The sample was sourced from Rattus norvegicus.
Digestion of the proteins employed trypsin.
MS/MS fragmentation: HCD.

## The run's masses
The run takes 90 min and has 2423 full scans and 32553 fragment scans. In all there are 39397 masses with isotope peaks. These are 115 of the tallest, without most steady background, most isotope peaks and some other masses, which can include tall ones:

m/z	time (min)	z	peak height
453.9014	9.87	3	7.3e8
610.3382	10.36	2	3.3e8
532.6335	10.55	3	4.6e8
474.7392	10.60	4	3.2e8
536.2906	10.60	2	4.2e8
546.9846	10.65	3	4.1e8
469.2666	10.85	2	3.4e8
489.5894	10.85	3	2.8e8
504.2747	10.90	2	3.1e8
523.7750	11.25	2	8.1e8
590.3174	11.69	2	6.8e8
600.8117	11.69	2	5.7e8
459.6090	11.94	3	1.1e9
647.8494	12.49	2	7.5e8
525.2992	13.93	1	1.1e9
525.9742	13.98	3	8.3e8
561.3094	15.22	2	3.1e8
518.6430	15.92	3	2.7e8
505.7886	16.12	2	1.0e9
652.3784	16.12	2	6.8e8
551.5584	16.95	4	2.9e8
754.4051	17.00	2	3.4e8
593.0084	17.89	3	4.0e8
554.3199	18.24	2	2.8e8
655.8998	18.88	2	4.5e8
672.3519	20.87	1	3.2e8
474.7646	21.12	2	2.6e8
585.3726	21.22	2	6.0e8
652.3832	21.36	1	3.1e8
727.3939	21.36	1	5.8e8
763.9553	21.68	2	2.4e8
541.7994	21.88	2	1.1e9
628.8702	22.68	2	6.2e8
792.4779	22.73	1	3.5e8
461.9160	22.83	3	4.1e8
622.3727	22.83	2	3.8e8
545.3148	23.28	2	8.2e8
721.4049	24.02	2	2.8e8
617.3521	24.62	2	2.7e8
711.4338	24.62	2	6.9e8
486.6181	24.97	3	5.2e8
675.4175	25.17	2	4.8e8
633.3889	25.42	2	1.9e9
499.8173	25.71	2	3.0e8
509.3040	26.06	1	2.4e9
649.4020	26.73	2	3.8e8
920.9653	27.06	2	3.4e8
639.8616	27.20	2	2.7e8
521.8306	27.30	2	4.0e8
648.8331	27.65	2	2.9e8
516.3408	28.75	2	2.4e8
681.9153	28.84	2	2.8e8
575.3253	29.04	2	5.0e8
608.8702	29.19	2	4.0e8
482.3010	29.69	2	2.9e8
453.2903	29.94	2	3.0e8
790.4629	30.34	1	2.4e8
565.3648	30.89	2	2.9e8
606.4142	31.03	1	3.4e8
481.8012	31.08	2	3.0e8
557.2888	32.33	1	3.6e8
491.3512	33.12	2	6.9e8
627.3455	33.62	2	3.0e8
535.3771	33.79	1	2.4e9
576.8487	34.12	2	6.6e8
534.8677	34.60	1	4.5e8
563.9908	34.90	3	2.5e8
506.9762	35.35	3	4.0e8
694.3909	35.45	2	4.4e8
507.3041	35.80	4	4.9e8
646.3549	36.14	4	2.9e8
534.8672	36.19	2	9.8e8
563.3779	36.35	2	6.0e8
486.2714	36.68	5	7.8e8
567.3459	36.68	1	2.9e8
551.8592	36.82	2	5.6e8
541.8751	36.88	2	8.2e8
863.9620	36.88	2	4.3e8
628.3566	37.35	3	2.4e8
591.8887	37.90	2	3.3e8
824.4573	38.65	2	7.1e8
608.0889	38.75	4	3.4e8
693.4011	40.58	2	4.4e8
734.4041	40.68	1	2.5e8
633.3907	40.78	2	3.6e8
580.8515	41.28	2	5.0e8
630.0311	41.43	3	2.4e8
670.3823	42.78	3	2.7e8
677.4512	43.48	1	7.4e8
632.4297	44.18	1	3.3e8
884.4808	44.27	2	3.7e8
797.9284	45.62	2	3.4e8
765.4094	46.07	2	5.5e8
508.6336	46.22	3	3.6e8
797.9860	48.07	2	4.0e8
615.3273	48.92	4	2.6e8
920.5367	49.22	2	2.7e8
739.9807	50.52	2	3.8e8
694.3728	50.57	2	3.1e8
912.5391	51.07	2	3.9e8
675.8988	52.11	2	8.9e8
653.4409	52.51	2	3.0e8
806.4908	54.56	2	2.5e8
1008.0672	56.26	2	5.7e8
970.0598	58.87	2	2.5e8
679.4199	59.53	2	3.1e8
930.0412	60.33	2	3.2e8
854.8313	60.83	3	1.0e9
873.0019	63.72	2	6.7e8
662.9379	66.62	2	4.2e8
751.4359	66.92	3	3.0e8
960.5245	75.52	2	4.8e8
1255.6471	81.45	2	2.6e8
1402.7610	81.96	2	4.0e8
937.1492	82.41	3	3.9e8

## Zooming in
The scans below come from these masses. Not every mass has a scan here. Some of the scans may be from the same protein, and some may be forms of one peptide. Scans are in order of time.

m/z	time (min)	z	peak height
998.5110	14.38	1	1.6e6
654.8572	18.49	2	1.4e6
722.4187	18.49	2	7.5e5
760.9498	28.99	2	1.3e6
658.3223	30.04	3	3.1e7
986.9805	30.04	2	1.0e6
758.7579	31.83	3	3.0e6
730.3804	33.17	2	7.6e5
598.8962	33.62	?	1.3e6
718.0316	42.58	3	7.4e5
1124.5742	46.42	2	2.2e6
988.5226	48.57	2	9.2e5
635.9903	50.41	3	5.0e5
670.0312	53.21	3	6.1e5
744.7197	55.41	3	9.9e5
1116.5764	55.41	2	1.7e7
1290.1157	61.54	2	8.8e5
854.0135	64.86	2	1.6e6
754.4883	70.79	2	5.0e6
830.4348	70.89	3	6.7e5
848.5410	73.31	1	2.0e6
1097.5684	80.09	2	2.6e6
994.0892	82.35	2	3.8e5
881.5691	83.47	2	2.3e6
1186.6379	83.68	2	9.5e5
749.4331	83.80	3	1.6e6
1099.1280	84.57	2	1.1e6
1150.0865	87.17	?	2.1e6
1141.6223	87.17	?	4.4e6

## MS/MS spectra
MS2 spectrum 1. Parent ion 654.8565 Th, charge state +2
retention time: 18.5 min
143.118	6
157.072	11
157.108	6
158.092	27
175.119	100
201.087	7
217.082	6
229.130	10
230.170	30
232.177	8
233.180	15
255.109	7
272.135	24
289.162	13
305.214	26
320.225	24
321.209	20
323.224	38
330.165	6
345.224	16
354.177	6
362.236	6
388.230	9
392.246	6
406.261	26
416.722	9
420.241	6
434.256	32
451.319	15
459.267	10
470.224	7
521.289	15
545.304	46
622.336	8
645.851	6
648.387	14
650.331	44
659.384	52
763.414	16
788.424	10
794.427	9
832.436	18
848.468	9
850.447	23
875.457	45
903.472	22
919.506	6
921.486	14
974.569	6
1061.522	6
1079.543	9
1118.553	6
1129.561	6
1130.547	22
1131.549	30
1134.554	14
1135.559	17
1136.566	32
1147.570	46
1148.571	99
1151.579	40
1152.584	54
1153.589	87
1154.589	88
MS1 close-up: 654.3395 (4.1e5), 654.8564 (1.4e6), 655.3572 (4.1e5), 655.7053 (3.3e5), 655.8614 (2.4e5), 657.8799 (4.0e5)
Best hit: [+304.2071]-ESELSAVNR
Probability correct: 0.99
Other candidates: -
Ion assignments: y1-H2O at 157.108, y1-NH3 at 158.092, y1 at 175.119, y2-NH3 at 272.135, y2 at 289.162, whole tag at 305.214, internal SEL at 330.165, y3 at 388.230, a1 at 406.261, b1 at 434.256, y4 at 459.267, b2 at 521.289, a3 at 622.336, precursor-H2O++ at 645.851, b3 at 650.331, y6 at 659.384, b4 at 763.414, y7 at 788.424, b5-H2O at 832.436, b5 at 850.447, y8 at 875.457, b6-H2O at 903.472, b6 at 921.486

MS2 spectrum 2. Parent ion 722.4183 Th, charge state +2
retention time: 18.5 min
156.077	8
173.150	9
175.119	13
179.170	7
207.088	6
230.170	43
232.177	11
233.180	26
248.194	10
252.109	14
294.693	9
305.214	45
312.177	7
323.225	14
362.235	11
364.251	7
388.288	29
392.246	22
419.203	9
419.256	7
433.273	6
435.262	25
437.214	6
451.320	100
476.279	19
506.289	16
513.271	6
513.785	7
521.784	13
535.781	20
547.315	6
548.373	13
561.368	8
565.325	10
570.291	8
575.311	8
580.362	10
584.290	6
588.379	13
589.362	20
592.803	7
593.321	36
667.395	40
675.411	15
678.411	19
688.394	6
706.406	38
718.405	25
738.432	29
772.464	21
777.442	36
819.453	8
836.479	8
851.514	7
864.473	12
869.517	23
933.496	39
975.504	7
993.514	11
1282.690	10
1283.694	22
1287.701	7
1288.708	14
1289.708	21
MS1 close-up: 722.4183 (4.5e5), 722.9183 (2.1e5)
Best hit: [+304.2071]-SNSLASEK[+304.2071]
Probability correct: 0.99
Other candidates: -
Ion assignments: whole tag at 305.214, a1 at 364.251, b1 at 392.246, y1 at 451.320, b2 at 506.289, a3 at 565.325, b3-H2O at 575.311, y2 at 580.362, b3 at 593.321, y3 at 667.395, a4 at 678.411, b4-H2O at 688.394, b4 at 706.406, y4 at 738.432, b5 at 777.442, a6 at 836.479, y5 at 851.514, b6 at 864.473, b7-H2O at 975.504, b7 at 993.514

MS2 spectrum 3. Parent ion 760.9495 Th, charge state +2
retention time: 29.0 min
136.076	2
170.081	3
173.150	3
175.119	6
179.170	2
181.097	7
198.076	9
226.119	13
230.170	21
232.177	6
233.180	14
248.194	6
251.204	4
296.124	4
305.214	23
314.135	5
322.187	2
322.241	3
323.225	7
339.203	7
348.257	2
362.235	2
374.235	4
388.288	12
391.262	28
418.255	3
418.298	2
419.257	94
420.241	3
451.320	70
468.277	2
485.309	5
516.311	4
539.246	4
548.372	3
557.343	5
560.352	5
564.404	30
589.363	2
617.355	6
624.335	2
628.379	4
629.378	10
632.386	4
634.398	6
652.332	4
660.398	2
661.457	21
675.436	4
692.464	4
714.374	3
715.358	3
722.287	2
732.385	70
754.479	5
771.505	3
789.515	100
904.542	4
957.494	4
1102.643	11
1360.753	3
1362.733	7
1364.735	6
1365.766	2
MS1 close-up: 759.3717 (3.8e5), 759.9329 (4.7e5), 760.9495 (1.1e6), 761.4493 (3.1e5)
Best hit: [+304.2071]-NPTDPQLK[+304.2071]
Probability correct: 0.99
Other candidates: -
Ion assignments: internal PQ at 226.119, internal PTD-H2O at 296.124, whole tag at 305.214, internal PTD at 314.135, internal PQL at 339.203, a1 at 391.262, b1 at 419.257, y1 at 451.320, b2 at 516.311, internal PTDPQ at 539.246, y2 at 564.404, a3 at 589.363, b3 at 617.355, internal PTDPQL at 652.332, y3-NH3 at 675.436, y3 at 692.464, b4-H2O at 714.374, b4-NH3 at 715.358, b4 at 732.385, y4-H2O at 771.505, y4 at 789.515, y5 at 904.542, b6 at 957.494, y7 at 1102.643

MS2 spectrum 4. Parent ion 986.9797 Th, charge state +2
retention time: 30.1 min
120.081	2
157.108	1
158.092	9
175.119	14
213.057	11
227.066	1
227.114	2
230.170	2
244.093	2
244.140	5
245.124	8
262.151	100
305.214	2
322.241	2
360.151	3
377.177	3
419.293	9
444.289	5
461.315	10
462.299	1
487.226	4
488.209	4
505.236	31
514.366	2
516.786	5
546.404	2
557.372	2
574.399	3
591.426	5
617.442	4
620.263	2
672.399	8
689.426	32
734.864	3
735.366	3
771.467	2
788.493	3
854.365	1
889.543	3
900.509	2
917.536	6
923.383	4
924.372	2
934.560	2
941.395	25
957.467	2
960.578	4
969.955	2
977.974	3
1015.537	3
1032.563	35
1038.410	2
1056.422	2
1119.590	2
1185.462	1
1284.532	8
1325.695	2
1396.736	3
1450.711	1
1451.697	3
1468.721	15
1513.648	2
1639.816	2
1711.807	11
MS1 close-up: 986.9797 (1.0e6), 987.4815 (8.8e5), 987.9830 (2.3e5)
Best hit: [+304.2071]-RLDVEDSSFDQDSR
Probability correct: 0.99
Other candidates: -
Ion assignments: imm F at 120.081, y1-H2O at 157.108, y1-NH3 at 158.092, y1 at 175.119, internal DQ at 244.093, y2-H2O at 244.140, y2-NH3 at 245.124, y2 at 262.151, whole tag at 305.214, y3-NH3 at 360.151, y3 at 377.177, b1 at 461.315, y4-H2O at 487.226, y4-NH3 at 488.209, y4 at 505.236, a2 at 546.404, b2-NH3 at 557.372, b2 at 574.399, y5 at 620.263, b3-NH3 at 672.399, b3 at 689.426, b10++ at 734.864, b10++ 13C at 735.366, b4-NH3 at 771.467, b4 at 788.493, y7 at 854.365, a5 at 889.543, b5-NH3 at 900.509, b5 at 917.536, y8-H2O at 923.383, y8-NH3 at 924.372, y8 at 941.395, precursor-H2O++ at 977.974, b6-NH3 at 1015.537, b6 at 1032.563, y9-H2O at 1038.410, y9 at 1056.422, b7 at 1119.590, y10 at 1185.462, y11 at 1284.532, b10-H2O at 1450.711, b10-NH3 at 1451.697, b10 at 1468.721, b12 at 1711.807

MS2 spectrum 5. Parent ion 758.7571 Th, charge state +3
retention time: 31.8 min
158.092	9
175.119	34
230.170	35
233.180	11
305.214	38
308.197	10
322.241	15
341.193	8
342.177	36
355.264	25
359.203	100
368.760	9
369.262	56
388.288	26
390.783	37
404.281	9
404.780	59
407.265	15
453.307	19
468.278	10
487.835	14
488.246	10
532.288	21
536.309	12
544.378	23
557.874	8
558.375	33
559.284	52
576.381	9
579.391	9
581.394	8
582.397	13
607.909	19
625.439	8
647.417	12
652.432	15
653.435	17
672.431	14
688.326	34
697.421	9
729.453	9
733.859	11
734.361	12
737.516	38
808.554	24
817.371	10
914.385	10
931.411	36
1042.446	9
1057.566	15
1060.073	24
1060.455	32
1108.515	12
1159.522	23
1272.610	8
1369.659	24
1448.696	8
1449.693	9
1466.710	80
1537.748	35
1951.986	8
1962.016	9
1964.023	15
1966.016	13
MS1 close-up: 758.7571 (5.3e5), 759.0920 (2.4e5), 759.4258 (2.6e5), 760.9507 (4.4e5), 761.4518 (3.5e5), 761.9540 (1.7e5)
Best hit: [+304.2071]-K[+304.2071]APPLVENEEAEPSR
Probability correct: 0.99
Other candidates: -
Ion assignments: y1-NH3 at 158.092, y1 at 175.119, whole tag at 305.214, internal PPL at 308.197, y3-H2O at 341.193, y3-NH3 at 342.177, y3 at 359.203, b1++ at 369.262, b2++ at 404.780, internal PPLV at 407.265, b3++ at 453.307, y4 at 488.246, internal PPLVE at 536.309, b5++ at 558.375, y5 at 559.284, b6++ at 607.909, b7++ at 672.431, y6 at 688.326, b8++ at 729.453, y13++ at 733.859, y13++ 13C at 734.361, b1 at 737.516, b2 at 808.554, y7 at 817.371, y8-NH3 at 914.385, y8 at 931.411, y9-H2O at 1042.446, y9 at 1060.455, y10 at 1159.522, y11 at 1272.610, y12 at 1369.659, y13-H2O at 1448.696, y13-NH3 at 1449.693, y13 at 1466.710, y14 at 1537.748

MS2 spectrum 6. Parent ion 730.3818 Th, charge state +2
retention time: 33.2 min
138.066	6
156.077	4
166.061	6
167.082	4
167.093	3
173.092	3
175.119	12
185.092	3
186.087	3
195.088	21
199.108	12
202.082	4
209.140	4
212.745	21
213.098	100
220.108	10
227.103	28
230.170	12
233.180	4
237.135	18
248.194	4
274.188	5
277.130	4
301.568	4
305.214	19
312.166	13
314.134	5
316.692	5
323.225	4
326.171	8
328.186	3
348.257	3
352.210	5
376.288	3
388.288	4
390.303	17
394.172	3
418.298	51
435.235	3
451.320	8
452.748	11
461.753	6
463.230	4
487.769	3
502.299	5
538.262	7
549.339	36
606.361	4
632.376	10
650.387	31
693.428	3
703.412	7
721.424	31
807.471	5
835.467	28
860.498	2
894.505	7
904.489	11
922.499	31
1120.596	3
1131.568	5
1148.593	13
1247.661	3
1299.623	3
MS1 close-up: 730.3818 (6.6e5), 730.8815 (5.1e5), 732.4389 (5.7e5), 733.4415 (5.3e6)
Best hit: [+304.2071]-LMTANSPEVHG
Probability correct: 0.99
Other candidates: -
Ion assignments: internal SP-H2O at 167.082, internal TA at 173.092, internal SP at 185.092, internal AN at 186.087, y2-H2O at 195.088, internal PE-CO at 199.108, internal NS at 202.082, internal VH-CO at 209.140, y2 at 213.098, internal PE at 227.103, internal VH at 237.135, whole tag at 305.214, y3 at 312.166, internal SPE at 314.134, internal PEV at 326.171, a1 at 390.303, b1 at 418.298, internal PEVH at 463.230, y5 at 538.262, b2 at 549.339, b3-H2O at 632.376, b3 at 650.387, a4 at 693.428, b4-H2O at 703.412, b4 at 721.424, a5 at 807.471, b5 at 835.467, a6 at 894.505, b6-H2O at 904.489, b6 at 922.499, a8 at 1120.596, b8-NH3 at 1131.568, b8 at 1148.593, b9 at 1247.661

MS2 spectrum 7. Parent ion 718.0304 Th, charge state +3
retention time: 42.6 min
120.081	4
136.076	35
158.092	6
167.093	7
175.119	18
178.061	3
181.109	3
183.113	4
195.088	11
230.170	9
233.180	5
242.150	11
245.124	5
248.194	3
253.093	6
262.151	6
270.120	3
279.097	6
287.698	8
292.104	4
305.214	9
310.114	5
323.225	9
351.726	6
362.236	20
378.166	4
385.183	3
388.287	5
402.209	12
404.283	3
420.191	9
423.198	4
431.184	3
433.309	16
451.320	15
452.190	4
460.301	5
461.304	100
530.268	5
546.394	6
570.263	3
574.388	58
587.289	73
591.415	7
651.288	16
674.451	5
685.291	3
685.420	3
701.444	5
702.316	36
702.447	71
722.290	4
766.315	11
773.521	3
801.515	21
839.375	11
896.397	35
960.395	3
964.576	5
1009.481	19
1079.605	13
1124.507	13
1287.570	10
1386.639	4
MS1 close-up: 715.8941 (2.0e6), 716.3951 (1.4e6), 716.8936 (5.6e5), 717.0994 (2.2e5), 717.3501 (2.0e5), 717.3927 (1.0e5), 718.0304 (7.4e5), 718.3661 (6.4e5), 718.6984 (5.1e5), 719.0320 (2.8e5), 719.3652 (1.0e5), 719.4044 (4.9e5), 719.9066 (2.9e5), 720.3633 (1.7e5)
Best hit: [+304.2071]-GVIQVYDLGHDGQGM[+15.9949]SR
Probability correct: 0.99
Other candidates: -
Ion assignments: imm Y at 136.076, y1-NH3 at 158.092, internal GH-CO at 167.093, y1 at 175.119, internal GH at 195.088, internal IQ at 242.150, y2-NH3 at 245.124, internal HD at 253.093, y2 at 262.151, internal YD at 279.097, whole tag at 305.214, internal GHD at 310.114, b1 at 362.236, internal VYD at 378.166, y4-CH4SO at 402.209, y8-CH4SO++ at 420.191, internal DLGH at 423.198, a2 at 433.309, y8++ at 452.190, b2 at 461.304, y5-CH4SO at 530.268, a3 at 546.394, b3 at 574.388, y6-CH4SO at 587.289, y6 at 651.288, a4 at 674.451, b4-NH3 at 685.420, y7-CH4SO at 702.316, b4 at 702.447, y7 at 766.315, a5 at 773.521, b5 at 801.515, y8-CH4SO at 839.375, y9-CH4SO at 896.397, y9 at 960.395, b6 at 964.576, y10-CH4SO at 1009.481, b7 at 1079.605, y11-CH4SO at 1124.507, y12-CH4SO at 1287.570, y13-CH4SO at 1386.639

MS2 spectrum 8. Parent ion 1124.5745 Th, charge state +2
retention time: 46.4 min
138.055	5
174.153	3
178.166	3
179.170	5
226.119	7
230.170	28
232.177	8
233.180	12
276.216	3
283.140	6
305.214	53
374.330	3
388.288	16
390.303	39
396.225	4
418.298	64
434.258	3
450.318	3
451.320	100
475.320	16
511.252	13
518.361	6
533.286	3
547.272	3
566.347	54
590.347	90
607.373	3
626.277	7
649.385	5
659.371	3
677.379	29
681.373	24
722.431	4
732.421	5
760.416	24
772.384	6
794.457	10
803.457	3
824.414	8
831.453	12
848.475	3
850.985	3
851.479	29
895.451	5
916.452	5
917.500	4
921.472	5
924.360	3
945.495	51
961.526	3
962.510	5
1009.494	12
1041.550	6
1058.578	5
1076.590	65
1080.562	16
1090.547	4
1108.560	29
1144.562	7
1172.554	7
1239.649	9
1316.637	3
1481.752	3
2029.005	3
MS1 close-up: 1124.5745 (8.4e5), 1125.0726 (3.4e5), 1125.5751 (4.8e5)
Best hit: [+304.2071]-LGDSM[+15.9949]ANYPQGLDDK[+304.2071]
Probability correct: 0.99
Other candidates: -
Ion assignments: internal PQ at 226.119, internal PQG at 283.140, whole tag at 305.214, a1 at 390.303, internal PQGL at 396.225, b1 at 418.298, y1 at 451.320, b2 at 475.320, internal PQGLD at 511.252, y2 at 566.347, b3 at 590.347, internal PQGLDD at 626.277, a4 at 649.385, b4-H2O at 659.371, b4 at 677.379, y3 at 681.373, b5-CH4SO at 760.416, y4 at 794.457, b5 at 824.414, b6-CH4SO at 831.453, y5 at 851.479, b6 at 895.451, b7-CH4SO at 945.495, y6-H2O at 961.526, y6-NH3 at 962.510, b7 at 1009.494, y7-H2O at 1058.578, y7 at 1076.590, b8-CH4SO at 1108.560, a8 at 1144.562, b8 at 1172.554, y8 at 1239.649

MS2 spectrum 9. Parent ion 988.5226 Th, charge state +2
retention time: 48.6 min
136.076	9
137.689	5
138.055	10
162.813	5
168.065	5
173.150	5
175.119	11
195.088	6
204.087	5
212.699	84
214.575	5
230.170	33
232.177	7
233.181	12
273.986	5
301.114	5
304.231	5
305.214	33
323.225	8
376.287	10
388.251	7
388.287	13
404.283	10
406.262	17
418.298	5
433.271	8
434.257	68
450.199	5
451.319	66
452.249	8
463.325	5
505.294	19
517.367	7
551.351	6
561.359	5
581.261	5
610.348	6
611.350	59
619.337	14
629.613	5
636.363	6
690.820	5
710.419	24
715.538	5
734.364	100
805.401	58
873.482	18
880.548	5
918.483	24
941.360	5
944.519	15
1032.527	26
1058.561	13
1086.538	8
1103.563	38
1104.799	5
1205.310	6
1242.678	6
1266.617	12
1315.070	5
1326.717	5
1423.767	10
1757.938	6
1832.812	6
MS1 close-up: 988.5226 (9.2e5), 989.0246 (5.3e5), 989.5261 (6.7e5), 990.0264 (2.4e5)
Best hit: [+304.2071]-EANDALNAYVC[+57.0215]K[+304.2071]
Probability correct: 0.99
Other candidates: -
Ion assignments: imm Y at 136.076, internal AND at 301.114, whole tag at 305.214, a1 at 406.262, b1 at 434.257, y1 at 451.319, b2 at 505.294, y2 at 611.350, b3 at 619.337, y3 at 710.419, b4 at 734.364, b5 at 805.401, y4 at 873.482, b6 at 918.483, y5 at 944.519, b7 at 1032.527, y6 at 1058.561, b8-NH3 at 1086.538, b8 at 1103.563, y8 at 1242.678, b9 at 1266.617

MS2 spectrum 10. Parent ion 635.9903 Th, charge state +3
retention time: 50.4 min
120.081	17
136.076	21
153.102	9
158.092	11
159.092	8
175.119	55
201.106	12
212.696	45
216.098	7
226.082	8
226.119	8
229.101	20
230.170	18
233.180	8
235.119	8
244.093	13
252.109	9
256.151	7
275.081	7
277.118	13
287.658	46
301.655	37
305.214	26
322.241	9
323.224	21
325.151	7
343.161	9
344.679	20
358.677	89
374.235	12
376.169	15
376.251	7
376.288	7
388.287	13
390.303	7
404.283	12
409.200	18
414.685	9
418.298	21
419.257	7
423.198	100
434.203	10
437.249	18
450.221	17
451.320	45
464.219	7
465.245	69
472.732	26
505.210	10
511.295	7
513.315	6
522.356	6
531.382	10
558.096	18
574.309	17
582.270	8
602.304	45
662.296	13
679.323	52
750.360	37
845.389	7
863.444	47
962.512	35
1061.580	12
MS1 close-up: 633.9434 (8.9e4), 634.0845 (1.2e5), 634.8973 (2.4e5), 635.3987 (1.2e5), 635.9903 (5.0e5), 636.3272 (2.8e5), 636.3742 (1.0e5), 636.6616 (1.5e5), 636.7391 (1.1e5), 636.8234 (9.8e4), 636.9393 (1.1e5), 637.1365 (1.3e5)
Best hit: [+304.2071]-C[+57.0215]HNEVVLAPMFER
Probability correct: 0.99
Other candidates: -
Ion assignments: imm F at 120.081, y1-NH3 at 158.092, y1 at 175.119, internal PM-CO at 201.106, internal NE-CO at 216.098, internal NE-H2O at 226.082, y3++ at 226.119, internal PM at 229.101, internal NE at 244.093, internal HN at 252.109, internal FE at 277.118, b2++ at 301.655, whole tag at 305.214, internal NEV-H2O at 325.151, internal NEV at 343.161, b3++ at 358.677, internal PMF at 376.169, b4-NH3++ at 414.685, b4++ at 423.198, y3-NH3 at 434.203, a1 at 437.249, b5-NH3++ at 464.219, b1 at 465.245, b5++ at 472.732, internal PMFE at 505.210, a2 at 574.309, y4 at 582.270, b2 at 602.304, y5-NH3 at 662.296, y5 at 679.323, y6 at 750.360, b4 at 845.389, y7 at 863.444, y8 at 962.512, y9 at 1061.580

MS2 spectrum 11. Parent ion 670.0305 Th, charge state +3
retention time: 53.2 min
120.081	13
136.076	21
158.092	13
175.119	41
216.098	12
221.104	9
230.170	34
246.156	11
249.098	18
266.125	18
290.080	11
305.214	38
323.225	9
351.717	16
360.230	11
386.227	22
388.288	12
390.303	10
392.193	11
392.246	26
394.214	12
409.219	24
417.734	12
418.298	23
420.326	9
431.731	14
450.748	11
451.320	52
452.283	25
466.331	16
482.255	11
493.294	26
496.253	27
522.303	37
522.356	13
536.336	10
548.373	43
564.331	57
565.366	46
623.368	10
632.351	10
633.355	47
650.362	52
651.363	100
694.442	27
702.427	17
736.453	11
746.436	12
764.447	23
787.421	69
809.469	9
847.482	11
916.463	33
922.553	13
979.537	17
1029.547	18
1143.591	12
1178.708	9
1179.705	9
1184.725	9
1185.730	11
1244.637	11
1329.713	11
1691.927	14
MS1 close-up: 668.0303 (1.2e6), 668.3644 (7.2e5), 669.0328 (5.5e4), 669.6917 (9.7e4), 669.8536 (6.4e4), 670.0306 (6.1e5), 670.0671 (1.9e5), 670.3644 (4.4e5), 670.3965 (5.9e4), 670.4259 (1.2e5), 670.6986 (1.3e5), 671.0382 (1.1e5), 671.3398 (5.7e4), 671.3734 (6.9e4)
Best hit: [+304.2071]-STASLTNLEHQIYAR
Probability correct: 0.99
Other candidates: -
Ion assignments: imm Y at 136.076, y1-NH3 at 158.092, y1 at 175.119, internal TN at 216.098, y2 at 246.156, internal HQ at 266.125, whole tag at 305.214, y3-NH3 at 392.193, b1 at 392.246, y6++ at 394.214, y3 at 409.219, y12+++ at 482.255, b2 at 493.294, y4 at 522.303, a3 at 536.336, b3 at 564.331, a4 at 623.368, b4-H2O at 633.355, y5 at 650.362, b4 at 651.363, a5 at 736.453, b5-H2O at 746.436, b5 at 764.447, y6 at 787.421, b6-H2O at 847.482, y7 at 916.463, b7 at 979.537, y8 at 1029.547, y9 at 1143.591, y10 at 1244.637

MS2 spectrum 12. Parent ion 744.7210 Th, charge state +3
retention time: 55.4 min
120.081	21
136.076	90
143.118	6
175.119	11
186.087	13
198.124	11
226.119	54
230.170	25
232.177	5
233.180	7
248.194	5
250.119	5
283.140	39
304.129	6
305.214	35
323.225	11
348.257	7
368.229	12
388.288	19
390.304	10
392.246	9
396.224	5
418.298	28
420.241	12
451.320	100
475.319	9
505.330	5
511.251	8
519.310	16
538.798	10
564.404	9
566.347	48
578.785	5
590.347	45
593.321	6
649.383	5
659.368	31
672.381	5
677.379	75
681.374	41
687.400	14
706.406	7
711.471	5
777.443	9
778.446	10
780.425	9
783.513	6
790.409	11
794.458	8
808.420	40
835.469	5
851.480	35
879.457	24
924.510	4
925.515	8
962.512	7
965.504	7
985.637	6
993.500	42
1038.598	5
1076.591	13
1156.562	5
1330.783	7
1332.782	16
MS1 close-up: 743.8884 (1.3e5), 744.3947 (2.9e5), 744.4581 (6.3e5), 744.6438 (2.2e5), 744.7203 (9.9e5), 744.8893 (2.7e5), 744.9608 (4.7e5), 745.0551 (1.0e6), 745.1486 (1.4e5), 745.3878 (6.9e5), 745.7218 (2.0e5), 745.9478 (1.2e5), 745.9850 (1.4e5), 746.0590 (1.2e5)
Compared with scan 8, this peptide measures about 15.99 Da lighter. Shared peaks include scan 8's b3, b4, y1, y2, y3, y4, y5 and y7. Moved by the same mass: scan 8's b5 to 808.420, b6 to 879.457, b7 to 993.500, b8 to 1156.562.
Best hit: [+304.2071]-LGDSMANYPQGLDDK[+304.2071]
Probability correct: 0.99
Other candidates: -
Ion assignments: imm Y at 136.076, internal AN at 186.087, internal PQ-CO at 198.124, internal PQ at 226.119, internal PQG at 283.140, whole tag at 305.214, a1 at 390.304, internal PQGL at 396.224, b1 at 418.298, y1 at 451.320, b2 at 475.319, internal PQGLD at 511.251, y7++ at 538.798, y2 at 566.347, b3 at 590.347, a4 at 649.383, b4-H2O at 659.368, b4 at 677.379, y3 at 681.374, a5 at 780.425, b5-H2O at 790.409, y4 at 794.458, b5 at 808.420, y5 at 851.480, b6 at 879.457, y6-NH3 at 962.512, a7 at 965.504, b7 at 993.500, y7 at 1076.591, b8 at 1156.562

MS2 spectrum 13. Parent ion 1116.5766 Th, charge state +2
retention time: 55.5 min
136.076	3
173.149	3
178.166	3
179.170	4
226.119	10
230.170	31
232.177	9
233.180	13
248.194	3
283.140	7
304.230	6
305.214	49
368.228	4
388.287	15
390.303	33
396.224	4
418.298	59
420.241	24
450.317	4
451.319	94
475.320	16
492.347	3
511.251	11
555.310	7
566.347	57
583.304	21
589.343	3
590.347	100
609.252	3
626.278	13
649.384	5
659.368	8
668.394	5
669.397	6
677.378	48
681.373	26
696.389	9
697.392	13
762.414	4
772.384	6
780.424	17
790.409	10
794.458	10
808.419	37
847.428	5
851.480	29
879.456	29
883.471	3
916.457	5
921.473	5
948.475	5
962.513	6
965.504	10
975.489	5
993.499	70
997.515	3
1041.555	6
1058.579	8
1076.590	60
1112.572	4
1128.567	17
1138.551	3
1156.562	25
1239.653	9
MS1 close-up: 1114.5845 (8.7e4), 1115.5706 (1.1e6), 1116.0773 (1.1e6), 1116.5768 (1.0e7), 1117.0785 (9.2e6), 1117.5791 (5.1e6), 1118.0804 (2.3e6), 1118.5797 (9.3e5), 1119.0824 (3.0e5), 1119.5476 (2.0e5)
The same neutral mass as scan 12, at another charge and at about the same time. Shared peaks include that scan's b7, b8, y1, y2, y3, y4, y5 and y7.
Best hit: [+304.2071]-LGDSMANYPQGLDDK[+304.2071]
Probability correct: 0.99
Other candidates: -
Ion assignments: imm Y at 136.076, internal PQ at 226.119, internal PQG at 283.140, whole tag at 305.214, a1 at 390.303, internal PQGL at 396.224, b1 at 418.298, y1 at 451.319, b2 at 475.320, internal PQGLD at 511.251, y2 at 566.347, b3 at 590.347, internal PQGLDD at 626.278, a4 at 649.384, b4-H2O at 659.368, b4 at 677.378, y3 at 681.373, a5 at 780.424, b5-H2O at 790.409, y4 at 794.458, b5 at 808.419, y5 at 851.480, b6 at 879.456, y6-NH3 at 962.513, a7 at 965.504, b7-H2O at 975.489, b7 at 993.499, y7-H2O at 1058.579, y7 at 1076.590, a8 at 1128.567, b8-H2O at 1138.551, b8 at 1156.562, y8 at 1239.653

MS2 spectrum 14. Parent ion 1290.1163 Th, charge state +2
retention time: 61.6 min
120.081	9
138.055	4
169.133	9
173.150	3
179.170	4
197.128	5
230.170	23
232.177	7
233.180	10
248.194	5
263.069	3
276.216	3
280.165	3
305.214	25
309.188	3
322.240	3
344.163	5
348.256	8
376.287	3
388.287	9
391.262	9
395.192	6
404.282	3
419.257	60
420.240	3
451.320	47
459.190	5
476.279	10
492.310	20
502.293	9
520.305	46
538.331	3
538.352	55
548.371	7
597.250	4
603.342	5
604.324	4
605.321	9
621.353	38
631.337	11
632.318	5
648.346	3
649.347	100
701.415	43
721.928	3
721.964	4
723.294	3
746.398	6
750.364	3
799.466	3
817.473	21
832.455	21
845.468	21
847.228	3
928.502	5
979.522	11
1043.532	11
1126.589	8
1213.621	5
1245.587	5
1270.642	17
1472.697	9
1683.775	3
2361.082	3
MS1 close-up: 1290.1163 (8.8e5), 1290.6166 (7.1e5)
Best hit: [+304.2071]-NTEPVM[+15.9949]DSDGSFFMYSK[+304.2071]
Probability correct: 0.99
Other candidates: -
Ion assignments: imm F at 120.081, internal PV-CO at 169.133, internal PV at 197.128, internal M[+15.9949]D at 263.069, whole tag at 305.214, internal PVM[+15.9949] at 344.163, a1 at 391.262, b1 at 419.257, y1 at 451.320, internal PVM[+15.9949]D at 459.190, a2 at 492.310, b2-H2O at 502.293, b2 at 520.305, y2 at 538.352, a3 at 621.353, b3-H2O at 631.337, b3-NH3 at 632.318, b3 at 649.347, y3 at 701.415, b4 at 746.398, a5 at 817.473, y4 at 832.455, b5 at 845.468, b6-CH4SO at 928.502, y5 at 979.522, b7-CH4SO at 1043.532, y6 at 1126.589, y7 at 1213.621, b9-CH4SO at 1245.587, y8 at 1270.642, y10 at 1472.697, b13-CH4SO at 1683.775

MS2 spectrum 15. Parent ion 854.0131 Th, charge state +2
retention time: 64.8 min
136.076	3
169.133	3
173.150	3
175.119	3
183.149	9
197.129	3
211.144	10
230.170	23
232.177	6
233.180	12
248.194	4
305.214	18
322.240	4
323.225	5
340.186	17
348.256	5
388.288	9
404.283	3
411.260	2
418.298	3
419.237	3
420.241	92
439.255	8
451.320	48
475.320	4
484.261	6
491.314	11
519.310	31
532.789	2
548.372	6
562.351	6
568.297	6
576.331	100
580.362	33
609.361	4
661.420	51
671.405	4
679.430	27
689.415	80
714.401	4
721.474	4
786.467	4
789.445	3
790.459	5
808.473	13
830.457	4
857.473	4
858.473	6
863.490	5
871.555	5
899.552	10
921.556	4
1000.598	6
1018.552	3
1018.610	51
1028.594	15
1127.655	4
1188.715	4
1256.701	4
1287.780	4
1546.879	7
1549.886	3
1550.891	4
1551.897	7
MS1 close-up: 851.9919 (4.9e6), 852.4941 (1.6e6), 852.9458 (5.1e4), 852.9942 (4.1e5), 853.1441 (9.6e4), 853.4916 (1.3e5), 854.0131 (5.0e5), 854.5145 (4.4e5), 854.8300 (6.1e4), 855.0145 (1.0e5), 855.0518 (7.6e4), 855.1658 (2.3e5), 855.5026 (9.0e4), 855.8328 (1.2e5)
Best hit: [+304.2071]-DVGLPLEVEK[+304.2071]
Probability correct: 0.99
Other candidates: -
Ion assignments: internal LP-CO at 183.149, internal LP at 211.144, whole tag at 305.214, internal PLE at 340.186, b1 at 420.241, internal PLEV at 439.255, y1 at 451.320, a2 at 491.314, b2 at 519.310, y2-H2O at 562.351, internal PLEVE at 568.297, b3 at 576.331, y2 at 580.362, y3-H2O at 661.420, b4-H2O at 671.405, y3 at 679.430, b4 at 689.415, b5 at 786.467, y4-H2O at 790.459, y4 at 808.473, a6 at 871.555, b6 at 899.552, y5 at 921.556, y6-H2O at 1000.598, y6 at 1018.610, b7 at 1028.594, b8 at 1127.655, y8 at 1188.715, b9 at 1256.701, y9 at 1287.780

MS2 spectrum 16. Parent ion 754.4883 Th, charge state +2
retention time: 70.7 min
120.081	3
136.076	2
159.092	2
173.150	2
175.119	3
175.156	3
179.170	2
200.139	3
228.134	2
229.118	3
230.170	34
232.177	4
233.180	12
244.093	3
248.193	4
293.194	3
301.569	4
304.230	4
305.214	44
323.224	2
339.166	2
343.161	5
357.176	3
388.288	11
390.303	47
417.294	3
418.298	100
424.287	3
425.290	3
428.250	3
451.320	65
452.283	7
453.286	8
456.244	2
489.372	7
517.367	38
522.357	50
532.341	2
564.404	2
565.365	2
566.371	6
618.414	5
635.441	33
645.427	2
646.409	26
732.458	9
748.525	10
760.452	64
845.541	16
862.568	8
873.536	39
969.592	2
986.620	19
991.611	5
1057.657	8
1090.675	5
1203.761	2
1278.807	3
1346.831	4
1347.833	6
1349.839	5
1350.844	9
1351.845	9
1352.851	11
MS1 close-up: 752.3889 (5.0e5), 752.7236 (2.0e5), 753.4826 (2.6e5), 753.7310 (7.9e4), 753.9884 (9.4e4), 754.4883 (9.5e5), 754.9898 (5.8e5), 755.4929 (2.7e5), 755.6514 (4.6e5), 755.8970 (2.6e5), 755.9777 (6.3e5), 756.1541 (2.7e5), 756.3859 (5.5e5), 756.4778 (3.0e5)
Best hit: [+304.2071]-LVENILAK[+304.2071]
Probability correct: 0.99
Other candidates: -
Ion assignments: internal NI-CO at 200.139, internal NI at 228.134, internal VE at 229.118, internal EN at 244.093, whole tag at 305.214, internal ENI-H2O at 339.166, internal VEN at 343.161, internal ENI at 357.176, a1 at 390.303, b1 at 418.298, y1 at 451.320, internal VENI at 456.244, a2 at 489.372, b2 at 517.367, y2 at 522.357, a3 at 618.414, y3 at 635.441, b3 at 646.409, a4 at 732.458, y4 at 748.525, b4 at 760.452, y5-NH3 at 845.541, y5 at 862.568, b5 at 873.536, b6-NH3 at 969.592, b6 at 986.620, y6 at 991.611, b7 at 1057.657, y7 at 1090.675

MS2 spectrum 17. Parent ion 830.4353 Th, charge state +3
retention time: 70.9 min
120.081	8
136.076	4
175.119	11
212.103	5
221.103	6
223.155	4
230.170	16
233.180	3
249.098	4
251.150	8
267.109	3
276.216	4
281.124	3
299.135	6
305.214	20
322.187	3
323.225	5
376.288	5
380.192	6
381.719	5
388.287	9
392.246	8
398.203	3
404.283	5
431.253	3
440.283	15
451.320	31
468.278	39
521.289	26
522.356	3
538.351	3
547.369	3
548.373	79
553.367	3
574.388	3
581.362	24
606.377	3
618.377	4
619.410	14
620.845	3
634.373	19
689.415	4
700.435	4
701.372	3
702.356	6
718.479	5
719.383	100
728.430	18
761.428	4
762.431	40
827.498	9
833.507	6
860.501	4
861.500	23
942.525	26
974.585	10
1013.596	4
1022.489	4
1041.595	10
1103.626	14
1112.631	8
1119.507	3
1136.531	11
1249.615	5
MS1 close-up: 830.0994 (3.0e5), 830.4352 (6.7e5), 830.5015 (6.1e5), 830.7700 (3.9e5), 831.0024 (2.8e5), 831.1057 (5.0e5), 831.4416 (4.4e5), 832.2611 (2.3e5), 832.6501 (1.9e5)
Best hit: [+304.2071]-SEIQVLEHLNSTDPNSVFR
Probability correct: 0.99
Other candidates: -
Ion assignments: imm F at 120.081, y1 at 175.119, internal PNS-H2O at 281.124, internal PNS at 299.135, whole tag at 305.214, y2 at 322.187, internal LEH at 380.192, b1 at 392.246, internal PNSV at 398.203, b2 at 521.289, a3 at 606.377, b8++ at 620.845, b3 at 634.373, y6-H2O at 701.372, y6-NH3 at 702.356, y6 at 719.383, b4 at 762.431, a5 at 833.507, b5 at 861.500, b6 at 974.585, y9 at 1022.489, b7 at 1103.626, y10-NH3 at 1119.507, y10 at 1136.531, y11 at 1249.615

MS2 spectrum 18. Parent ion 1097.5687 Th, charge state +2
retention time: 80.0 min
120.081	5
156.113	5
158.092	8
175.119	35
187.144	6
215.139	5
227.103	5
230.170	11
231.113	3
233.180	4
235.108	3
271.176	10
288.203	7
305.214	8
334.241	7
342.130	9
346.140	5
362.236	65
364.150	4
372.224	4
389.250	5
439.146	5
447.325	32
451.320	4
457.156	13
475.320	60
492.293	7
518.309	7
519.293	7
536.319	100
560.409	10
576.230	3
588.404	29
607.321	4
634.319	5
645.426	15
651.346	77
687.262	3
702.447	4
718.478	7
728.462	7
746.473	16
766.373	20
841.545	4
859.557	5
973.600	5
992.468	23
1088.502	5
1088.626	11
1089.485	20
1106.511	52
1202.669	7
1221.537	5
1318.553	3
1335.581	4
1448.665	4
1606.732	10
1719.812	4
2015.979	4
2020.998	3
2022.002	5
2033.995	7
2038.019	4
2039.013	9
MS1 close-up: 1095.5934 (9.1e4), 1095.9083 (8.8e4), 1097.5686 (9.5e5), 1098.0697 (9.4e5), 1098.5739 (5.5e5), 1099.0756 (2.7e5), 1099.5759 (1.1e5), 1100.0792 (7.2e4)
Best hit: [+304.2071]-GLLGTLNDNPEDDFTLR
Probability correct: 0.99
Other candidates: -
Ion assignments: imm F at 120.081, y1-NH3 at 158.092, y1 at 175.119, internal TL-CO at 187.144, internal TL at 215.139, internal PE at 227.103, y2-NH3 at 271.176, y2 at 288.203, whole tag at 305.214, a1 at 334.241, internal PED at 342.130, internal DFT-H2O at 346.140, b1 at 362.236, internal DFT at 364.150, y3-NH3 at 372.224, y3 at 389.250, a2 at 447.325, internal PEDD at 457.156, b2 at 475.320, y4-H2O at 518.309, y4-NH3 at 519.293, y4 at 536.319, a3 at 560.409, b3 at 588.404, y5-NH3 at 634.319, b4 at 645.426, y5 at 651.346, a5 at 718.478, b5-H2O at 728.462, b5 at 746.473, y6 at 766.373, b6-H2O at 841.545, b6 at 859.557, b7 at 973.600, y8 at 992.468, y9-H2O at 1088.502, b8 at 1088.626, y9-NH3 at 1089.485, y9 at 1106.511, b9 at 1202.669, y10 at 1221.537, y11-NH3 at 1318.553, y11 at 1335.581, y12 at 1448.665, y14 at 1606.732, y15 at 1719.812

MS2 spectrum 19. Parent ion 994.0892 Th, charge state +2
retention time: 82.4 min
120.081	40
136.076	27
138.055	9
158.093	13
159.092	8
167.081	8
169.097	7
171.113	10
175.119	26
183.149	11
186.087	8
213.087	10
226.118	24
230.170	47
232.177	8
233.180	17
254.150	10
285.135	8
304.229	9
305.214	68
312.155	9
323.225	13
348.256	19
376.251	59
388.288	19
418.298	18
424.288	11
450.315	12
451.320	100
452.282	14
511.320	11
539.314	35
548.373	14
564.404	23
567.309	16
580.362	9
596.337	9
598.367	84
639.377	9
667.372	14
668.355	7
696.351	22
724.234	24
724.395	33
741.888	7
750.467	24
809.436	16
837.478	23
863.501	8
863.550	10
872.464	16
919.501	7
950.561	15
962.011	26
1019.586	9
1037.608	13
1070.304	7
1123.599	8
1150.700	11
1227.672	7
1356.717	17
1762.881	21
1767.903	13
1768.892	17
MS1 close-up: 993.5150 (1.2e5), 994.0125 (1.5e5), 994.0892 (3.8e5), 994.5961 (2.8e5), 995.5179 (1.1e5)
Best hit: [+304.2071]-AYGAGLLSSIGELK[+304.2071]
Probability correct: 0.99
Other candidates: -
Ion assignments: imm Y at 136.076, internal GAG at 186.087, whole tag at 305.214, a1 at 348.256, b1 at 376.251, y1 at 451.320, a2 at 511.320, b2 at 539.314, y2 at 564.404, b3 at 596.337, a4 at 639.377, b4 at 667.372, b5 at 724.395, y4 at 750.467, b6 at 837.478, y5 at 863.550, b7 at 950.561, b8-H2O at 1019.586, y8 at 1150.700

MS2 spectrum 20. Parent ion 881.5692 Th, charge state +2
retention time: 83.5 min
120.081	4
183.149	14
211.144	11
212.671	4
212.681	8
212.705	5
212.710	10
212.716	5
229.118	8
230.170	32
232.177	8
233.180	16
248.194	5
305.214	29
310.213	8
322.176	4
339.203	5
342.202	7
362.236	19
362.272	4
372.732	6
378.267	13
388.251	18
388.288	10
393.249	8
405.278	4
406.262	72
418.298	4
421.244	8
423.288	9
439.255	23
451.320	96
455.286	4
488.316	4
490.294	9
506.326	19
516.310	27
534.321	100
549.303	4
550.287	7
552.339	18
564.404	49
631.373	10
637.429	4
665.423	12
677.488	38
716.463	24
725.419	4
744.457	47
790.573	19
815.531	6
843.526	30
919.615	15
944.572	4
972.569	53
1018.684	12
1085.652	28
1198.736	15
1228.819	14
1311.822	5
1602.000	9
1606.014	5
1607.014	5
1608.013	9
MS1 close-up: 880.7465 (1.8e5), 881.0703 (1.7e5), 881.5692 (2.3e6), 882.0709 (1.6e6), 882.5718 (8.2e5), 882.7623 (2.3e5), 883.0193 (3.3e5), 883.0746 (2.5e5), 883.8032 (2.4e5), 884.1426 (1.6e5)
Best hit: [+304.2071]-TQPIVEILLK[+304.2071]
Probability correct: 0.99
Other candidates: -
Ion assignments: internal PI-CO at 183.149, internal PI at 211.144, internal VE at 229.118, whole tag at 305.214, internal PIV at 310.213, internal QPI at 339.203, internal IVE at 342.202, a1 at 378.267, b1 at 406.262, internal PIVE at 439.255, y1 at 451.320, internal IVEI at 455.286, a2 at 506.326, b2-H2O at 516.310, b2 at 534.321, internal PIVEI at 552.339, y2 at 564.404, b3 at 631.373, internal PIVEIL at 665.423, y3 at 677.488, a4 at 716.463, b4 at 744.457, y4 at 790.573, a5 at 815.531, b5 at 843.526, y5 at 919.615, a6 at 944.572, b6 at 972.569, y6 at 1018.684, b7 at 1085.652, b8 at 1198.736, y8 at 1228.819, b9 at 1311.822

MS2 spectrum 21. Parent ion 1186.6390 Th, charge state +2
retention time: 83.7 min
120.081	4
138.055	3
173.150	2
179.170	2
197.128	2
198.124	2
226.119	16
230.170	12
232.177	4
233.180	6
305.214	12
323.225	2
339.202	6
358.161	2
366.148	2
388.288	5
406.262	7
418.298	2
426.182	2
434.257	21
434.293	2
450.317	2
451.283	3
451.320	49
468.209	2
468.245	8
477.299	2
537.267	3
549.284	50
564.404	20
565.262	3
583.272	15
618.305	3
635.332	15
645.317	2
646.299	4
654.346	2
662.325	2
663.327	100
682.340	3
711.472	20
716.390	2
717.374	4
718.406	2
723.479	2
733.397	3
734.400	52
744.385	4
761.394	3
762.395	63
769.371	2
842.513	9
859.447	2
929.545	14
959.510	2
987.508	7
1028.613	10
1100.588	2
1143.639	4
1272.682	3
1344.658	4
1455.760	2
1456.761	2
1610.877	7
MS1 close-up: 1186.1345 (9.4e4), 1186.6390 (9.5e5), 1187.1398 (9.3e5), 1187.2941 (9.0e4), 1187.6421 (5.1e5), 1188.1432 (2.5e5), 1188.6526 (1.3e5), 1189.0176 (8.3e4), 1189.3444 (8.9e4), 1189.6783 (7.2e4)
Best hit: [+304.2071]-EDNVPQLEDVSMFLK[+304.2071]
Probability correct: 0.99
Other candidates: -
Ion assignments: imm F at 120.081, internal VP at 197.128, internal PQ-CO at 198.124, internal PQ at 226.119, whole tag at 305.214, internal PQL at 339.202, internal LED at 358.161, internal SMF at 366.148, a1 at 406.262, b1 at 434.257, y1-NH3 at 434.293, y1 at 451.320, internal PQLE at 468.245, b2 at 549.284, y2 at 564.404, internal PQLED at 583.272, a3 at 635.332, b3-H2O at 645.317, b3-NH3 at 646.299, b3 at 663.327, internal PQLEDV at 682.340, y3 at 711.472, a4 at 734.400, b4-H2O at 744.385, b4 at 762.395, y4 at 842.513, b5 at 859.447, y5 at 929.545, a6 at 959.510, b6 at 987.508, y6 at 1028.613, b7 at 1100.588, y7 at 1143.639, y8 at 1272.682, b9 at 1344.658, y11 at 1610.877

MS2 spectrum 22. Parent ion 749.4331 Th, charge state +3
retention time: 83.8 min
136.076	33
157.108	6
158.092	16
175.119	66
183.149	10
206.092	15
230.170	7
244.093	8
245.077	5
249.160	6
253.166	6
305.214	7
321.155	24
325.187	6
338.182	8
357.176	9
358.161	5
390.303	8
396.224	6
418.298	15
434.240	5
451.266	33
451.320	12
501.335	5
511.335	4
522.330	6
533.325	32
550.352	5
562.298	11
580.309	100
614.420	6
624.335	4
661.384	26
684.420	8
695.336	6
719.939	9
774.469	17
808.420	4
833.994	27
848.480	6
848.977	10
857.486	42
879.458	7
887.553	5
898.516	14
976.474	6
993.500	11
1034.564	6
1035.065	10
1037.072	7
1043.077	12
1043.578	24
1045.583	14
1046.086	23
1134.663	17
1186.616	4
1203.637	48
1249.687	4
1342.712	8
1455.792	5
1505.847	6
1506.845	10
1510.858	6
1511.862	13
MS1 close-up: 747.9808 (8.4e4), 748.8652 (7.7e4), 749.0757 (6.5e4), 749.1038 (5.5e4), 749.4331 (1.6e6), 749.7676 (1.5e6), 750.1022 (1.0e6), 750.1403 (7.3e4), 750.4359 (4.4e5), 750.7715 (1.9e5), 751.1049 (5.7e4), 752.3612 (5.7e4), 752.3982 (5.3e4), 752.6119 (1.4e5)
Best hit: [+304.2071]-IDQLIRPINALDELYR
Probability correct: 0.99
Other candidates: -
Ion assignments: imm Y at 136.076, y1-H2O at 157.108, y1-NH3 at 158.092, y1 at 175.119, internal DQ at 244.093, internal DE at 245.077, whole tag at 305.214, y2-NH3 at 321.155, internal PIN at 325.187, y2 at 338.182, internal DQL at 357.176, internal LDE at 358.161, a1 at 390.303, internal PINA at 396.224, b1 at 418.298, y3-NH3 at 434.240, y3 at 451.266, internal QLIR at 511.335, b6++ at 522.330, b2 at 533.325, y4-H2O at 562.298, y4 at 580.309, internal PINALD at 624.335, b3 at 661.384, b9++ at 684.420, y5 at 695.336, b10++ at 719.939, b4 at 774.469, y6 at 808.420, b12++ at 833.994, y14-H2O++ at 848.480, y14-NH3++ at 848.977, y14++ at 857.486, y7 at 879.458, b5 at 887.553, b13++ at 898.516, y8-NH3 at 976.474, y8 at 993.500, y10-NH3 at 1186.616, y10 at 1203.637, y11-NH3 at 1342.712, y12-NH3 at 1455.792

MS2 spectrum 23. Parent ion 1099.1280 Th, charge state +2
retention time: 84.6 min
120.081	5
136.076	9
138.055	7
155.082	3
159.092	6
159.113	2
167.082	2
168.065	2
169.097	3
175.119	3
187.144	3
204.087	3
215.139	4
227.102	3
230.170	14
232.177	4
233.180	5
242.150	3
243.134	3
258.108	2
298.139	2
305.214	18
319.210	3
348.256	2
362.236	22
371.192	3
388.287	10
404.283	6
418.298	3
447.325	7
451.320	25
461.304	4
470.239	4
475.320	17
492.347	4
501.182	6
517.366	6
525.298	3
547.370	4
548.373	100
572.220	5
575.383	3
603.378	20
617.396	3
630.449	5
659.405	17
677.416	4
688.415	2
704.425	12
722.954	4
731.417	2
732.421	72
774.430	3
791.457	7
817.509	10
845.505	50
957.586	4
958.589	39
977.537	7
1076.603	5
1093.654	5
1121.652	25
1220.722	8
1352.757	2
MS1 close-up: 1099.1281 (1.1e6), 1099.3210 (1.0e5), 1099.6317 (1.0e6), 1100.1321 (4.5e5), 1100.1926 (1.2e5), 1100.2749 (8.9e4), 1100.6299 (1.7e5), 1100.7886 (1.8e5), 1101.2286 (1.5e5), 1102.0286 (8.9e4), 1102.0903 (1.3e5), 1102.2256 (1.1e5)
Best hit: [+304.2071]-GLQEILYVWNEPK[+304.2071]
Probability correct: 0.99
Other candidates: -
Ion assignments: imm Y at 136.076, imm W at 159.092, internal EI-CO at 215.139, internal EP at 227.102, internal LQ at 242.150, internal EI at 243.134, internal QE at 258.108, whole tag at 305.214, b1 at 362.236, internal LQE at 371.192, a2 at 447.325, y1 at 451.320, b2 at 475.320, y2 at 548.373, a3 at 575.383, b3 at 603.378, y3-H2O at 659.405, y3 at 677.416, a4 at 704.425, b4 at 732.421, y4-NH3 at 774.430, y4 at 791.457, a5 at 817.509, b5 at 845.505, b6 at 958.589, y5 at 977.537, y6 at 1076.603, a7 at 1093.654, b7 at 1121.652, b8 at 1220.722, y8 at 1352.757

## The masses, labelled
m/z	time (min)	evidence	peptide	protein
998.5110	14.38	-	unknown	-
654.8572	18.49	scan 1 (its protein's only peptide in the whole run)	[+304.2071]-ESELSAVNR	Arhgap21 (rests on one peptide)
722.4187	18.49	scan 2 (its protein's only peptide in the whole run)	[+304.2071]-SNSLASEK[+304.2071]	Tbc1d4 (rests on one peptide)
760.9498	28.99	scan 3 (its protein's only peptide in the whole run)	[+304.2071]-NPTDPQLK[+304.2071]	Fgf14 (rests on one peptide)
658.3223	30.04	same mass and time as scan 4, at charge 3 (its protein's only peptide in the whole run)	[+304.2071]-RLDVEDSSFDQDSR	Ablim2 (rests on one peptide)
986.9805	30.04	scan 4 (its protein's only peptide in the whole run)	[+304.2071]-RLDVEDSSFDQDSR	Ablim2 (rests on one peptide)
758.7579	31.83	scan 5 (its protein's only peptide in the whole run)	[+304.2071]-K[+304.2071]APPLVENEEAEPSR	Gipc1 (rests on one peptide)
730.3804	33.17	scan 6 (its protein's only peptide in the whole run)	[+304.2071]-LMTANSPEVHG	Snn (rests on one peptide)
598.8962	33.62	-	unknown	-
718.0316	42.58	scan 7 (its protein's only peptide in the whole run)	[+304.2071]-GVIQVYDLGHDGQGM[+15.9949]SR	Nup155 (rests on one peptide)
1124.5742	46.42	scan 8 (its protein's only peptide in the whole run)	[+304.2071]-LGDSM[+15.9949]ANYPQGLDDK[+304.2071]	Nrn1 (rests on one peptide)
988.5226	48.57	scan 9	[+304.2071]-EANDALNAYVC[+57.0215]K[+304.2071]	Ints3
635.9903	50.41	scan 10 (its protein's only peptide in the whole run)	[+304.2071]-C[+57.0215]HNEVVLAPMFER	Limk2 (rests on one peptide)
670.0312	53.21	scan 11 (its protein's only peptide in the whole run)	[+304.2071]-STASLTNLEHQIYAR	Vps13d (rests on one peptide)
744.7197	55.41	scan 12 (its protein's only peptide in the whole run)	[+304.2071]-LGDSMANYPQGLDDK[+304.2071]	Nrn1 (rests on one peptide)
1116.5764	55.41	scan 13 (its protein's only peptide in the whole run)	[+304.2071]-LGDSMANYPQGLDDK[+304.2071]	Nrn1 (rests on one peptide)
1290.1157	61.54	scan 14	[+304.2071]-NTEPVM[+15.9949]DSDGSFFMYSK[+304.2071]	Igh-1a
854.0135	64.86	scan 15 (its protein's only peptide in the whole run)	[+304.2071]-DVGLPLEVEK[+304.2071]	Krit1 (rests on one peptide)
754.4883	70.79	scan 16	[+304.2071]-LVENILAK[+304.2071]	Prex1
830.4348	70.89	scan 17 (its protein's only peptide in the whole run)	[+304.2071]-SEIQVLEHLNSTDPNSVFR	Clk4 (rests on one peptide)
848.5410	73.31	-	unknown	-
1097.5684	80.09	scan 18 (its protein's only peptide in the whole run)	[+304.2071]-GLLGTLNDNPEDDFTLR	Susd2 (rests on one peptide)
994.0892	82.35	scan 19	[+304.2071]-AYGAGLLSSIGELK[+304.2071]	Tph2
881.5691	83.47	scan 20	[+304.2071]-TQPIVEILLK[+304.2071]	Cab39l
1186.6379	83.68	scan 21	[+304.2071]-EDNVPQLEDVSMFLK[+304.2071]	Tph2
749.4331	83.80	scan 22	[+304.2071]-IDQLIRPINALDELYR	Prex1
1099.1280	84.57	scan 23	[+304.2071]-GLQEILYVWNEPK[+304.2071]	Elapor2
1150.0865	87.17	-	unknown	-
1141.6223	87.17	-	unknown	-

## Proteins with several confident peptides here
- Scans 16 and 22: 2 peptides of Phosphatidylinositol 3,4,5-trisphosphate-dependent Rac exchanger 1 protein (Prex1, A0A8I6GLR6). These scans cover residues 612-619 and 1516-1531 of its 1646 residues.
- Scans 19 and 21: 2 peptides of Tryptophan 5-hydroxylase 2 (Tph2, Q8CGU9). These scans cover residues 249-263 and 370-383 of its 485 residues.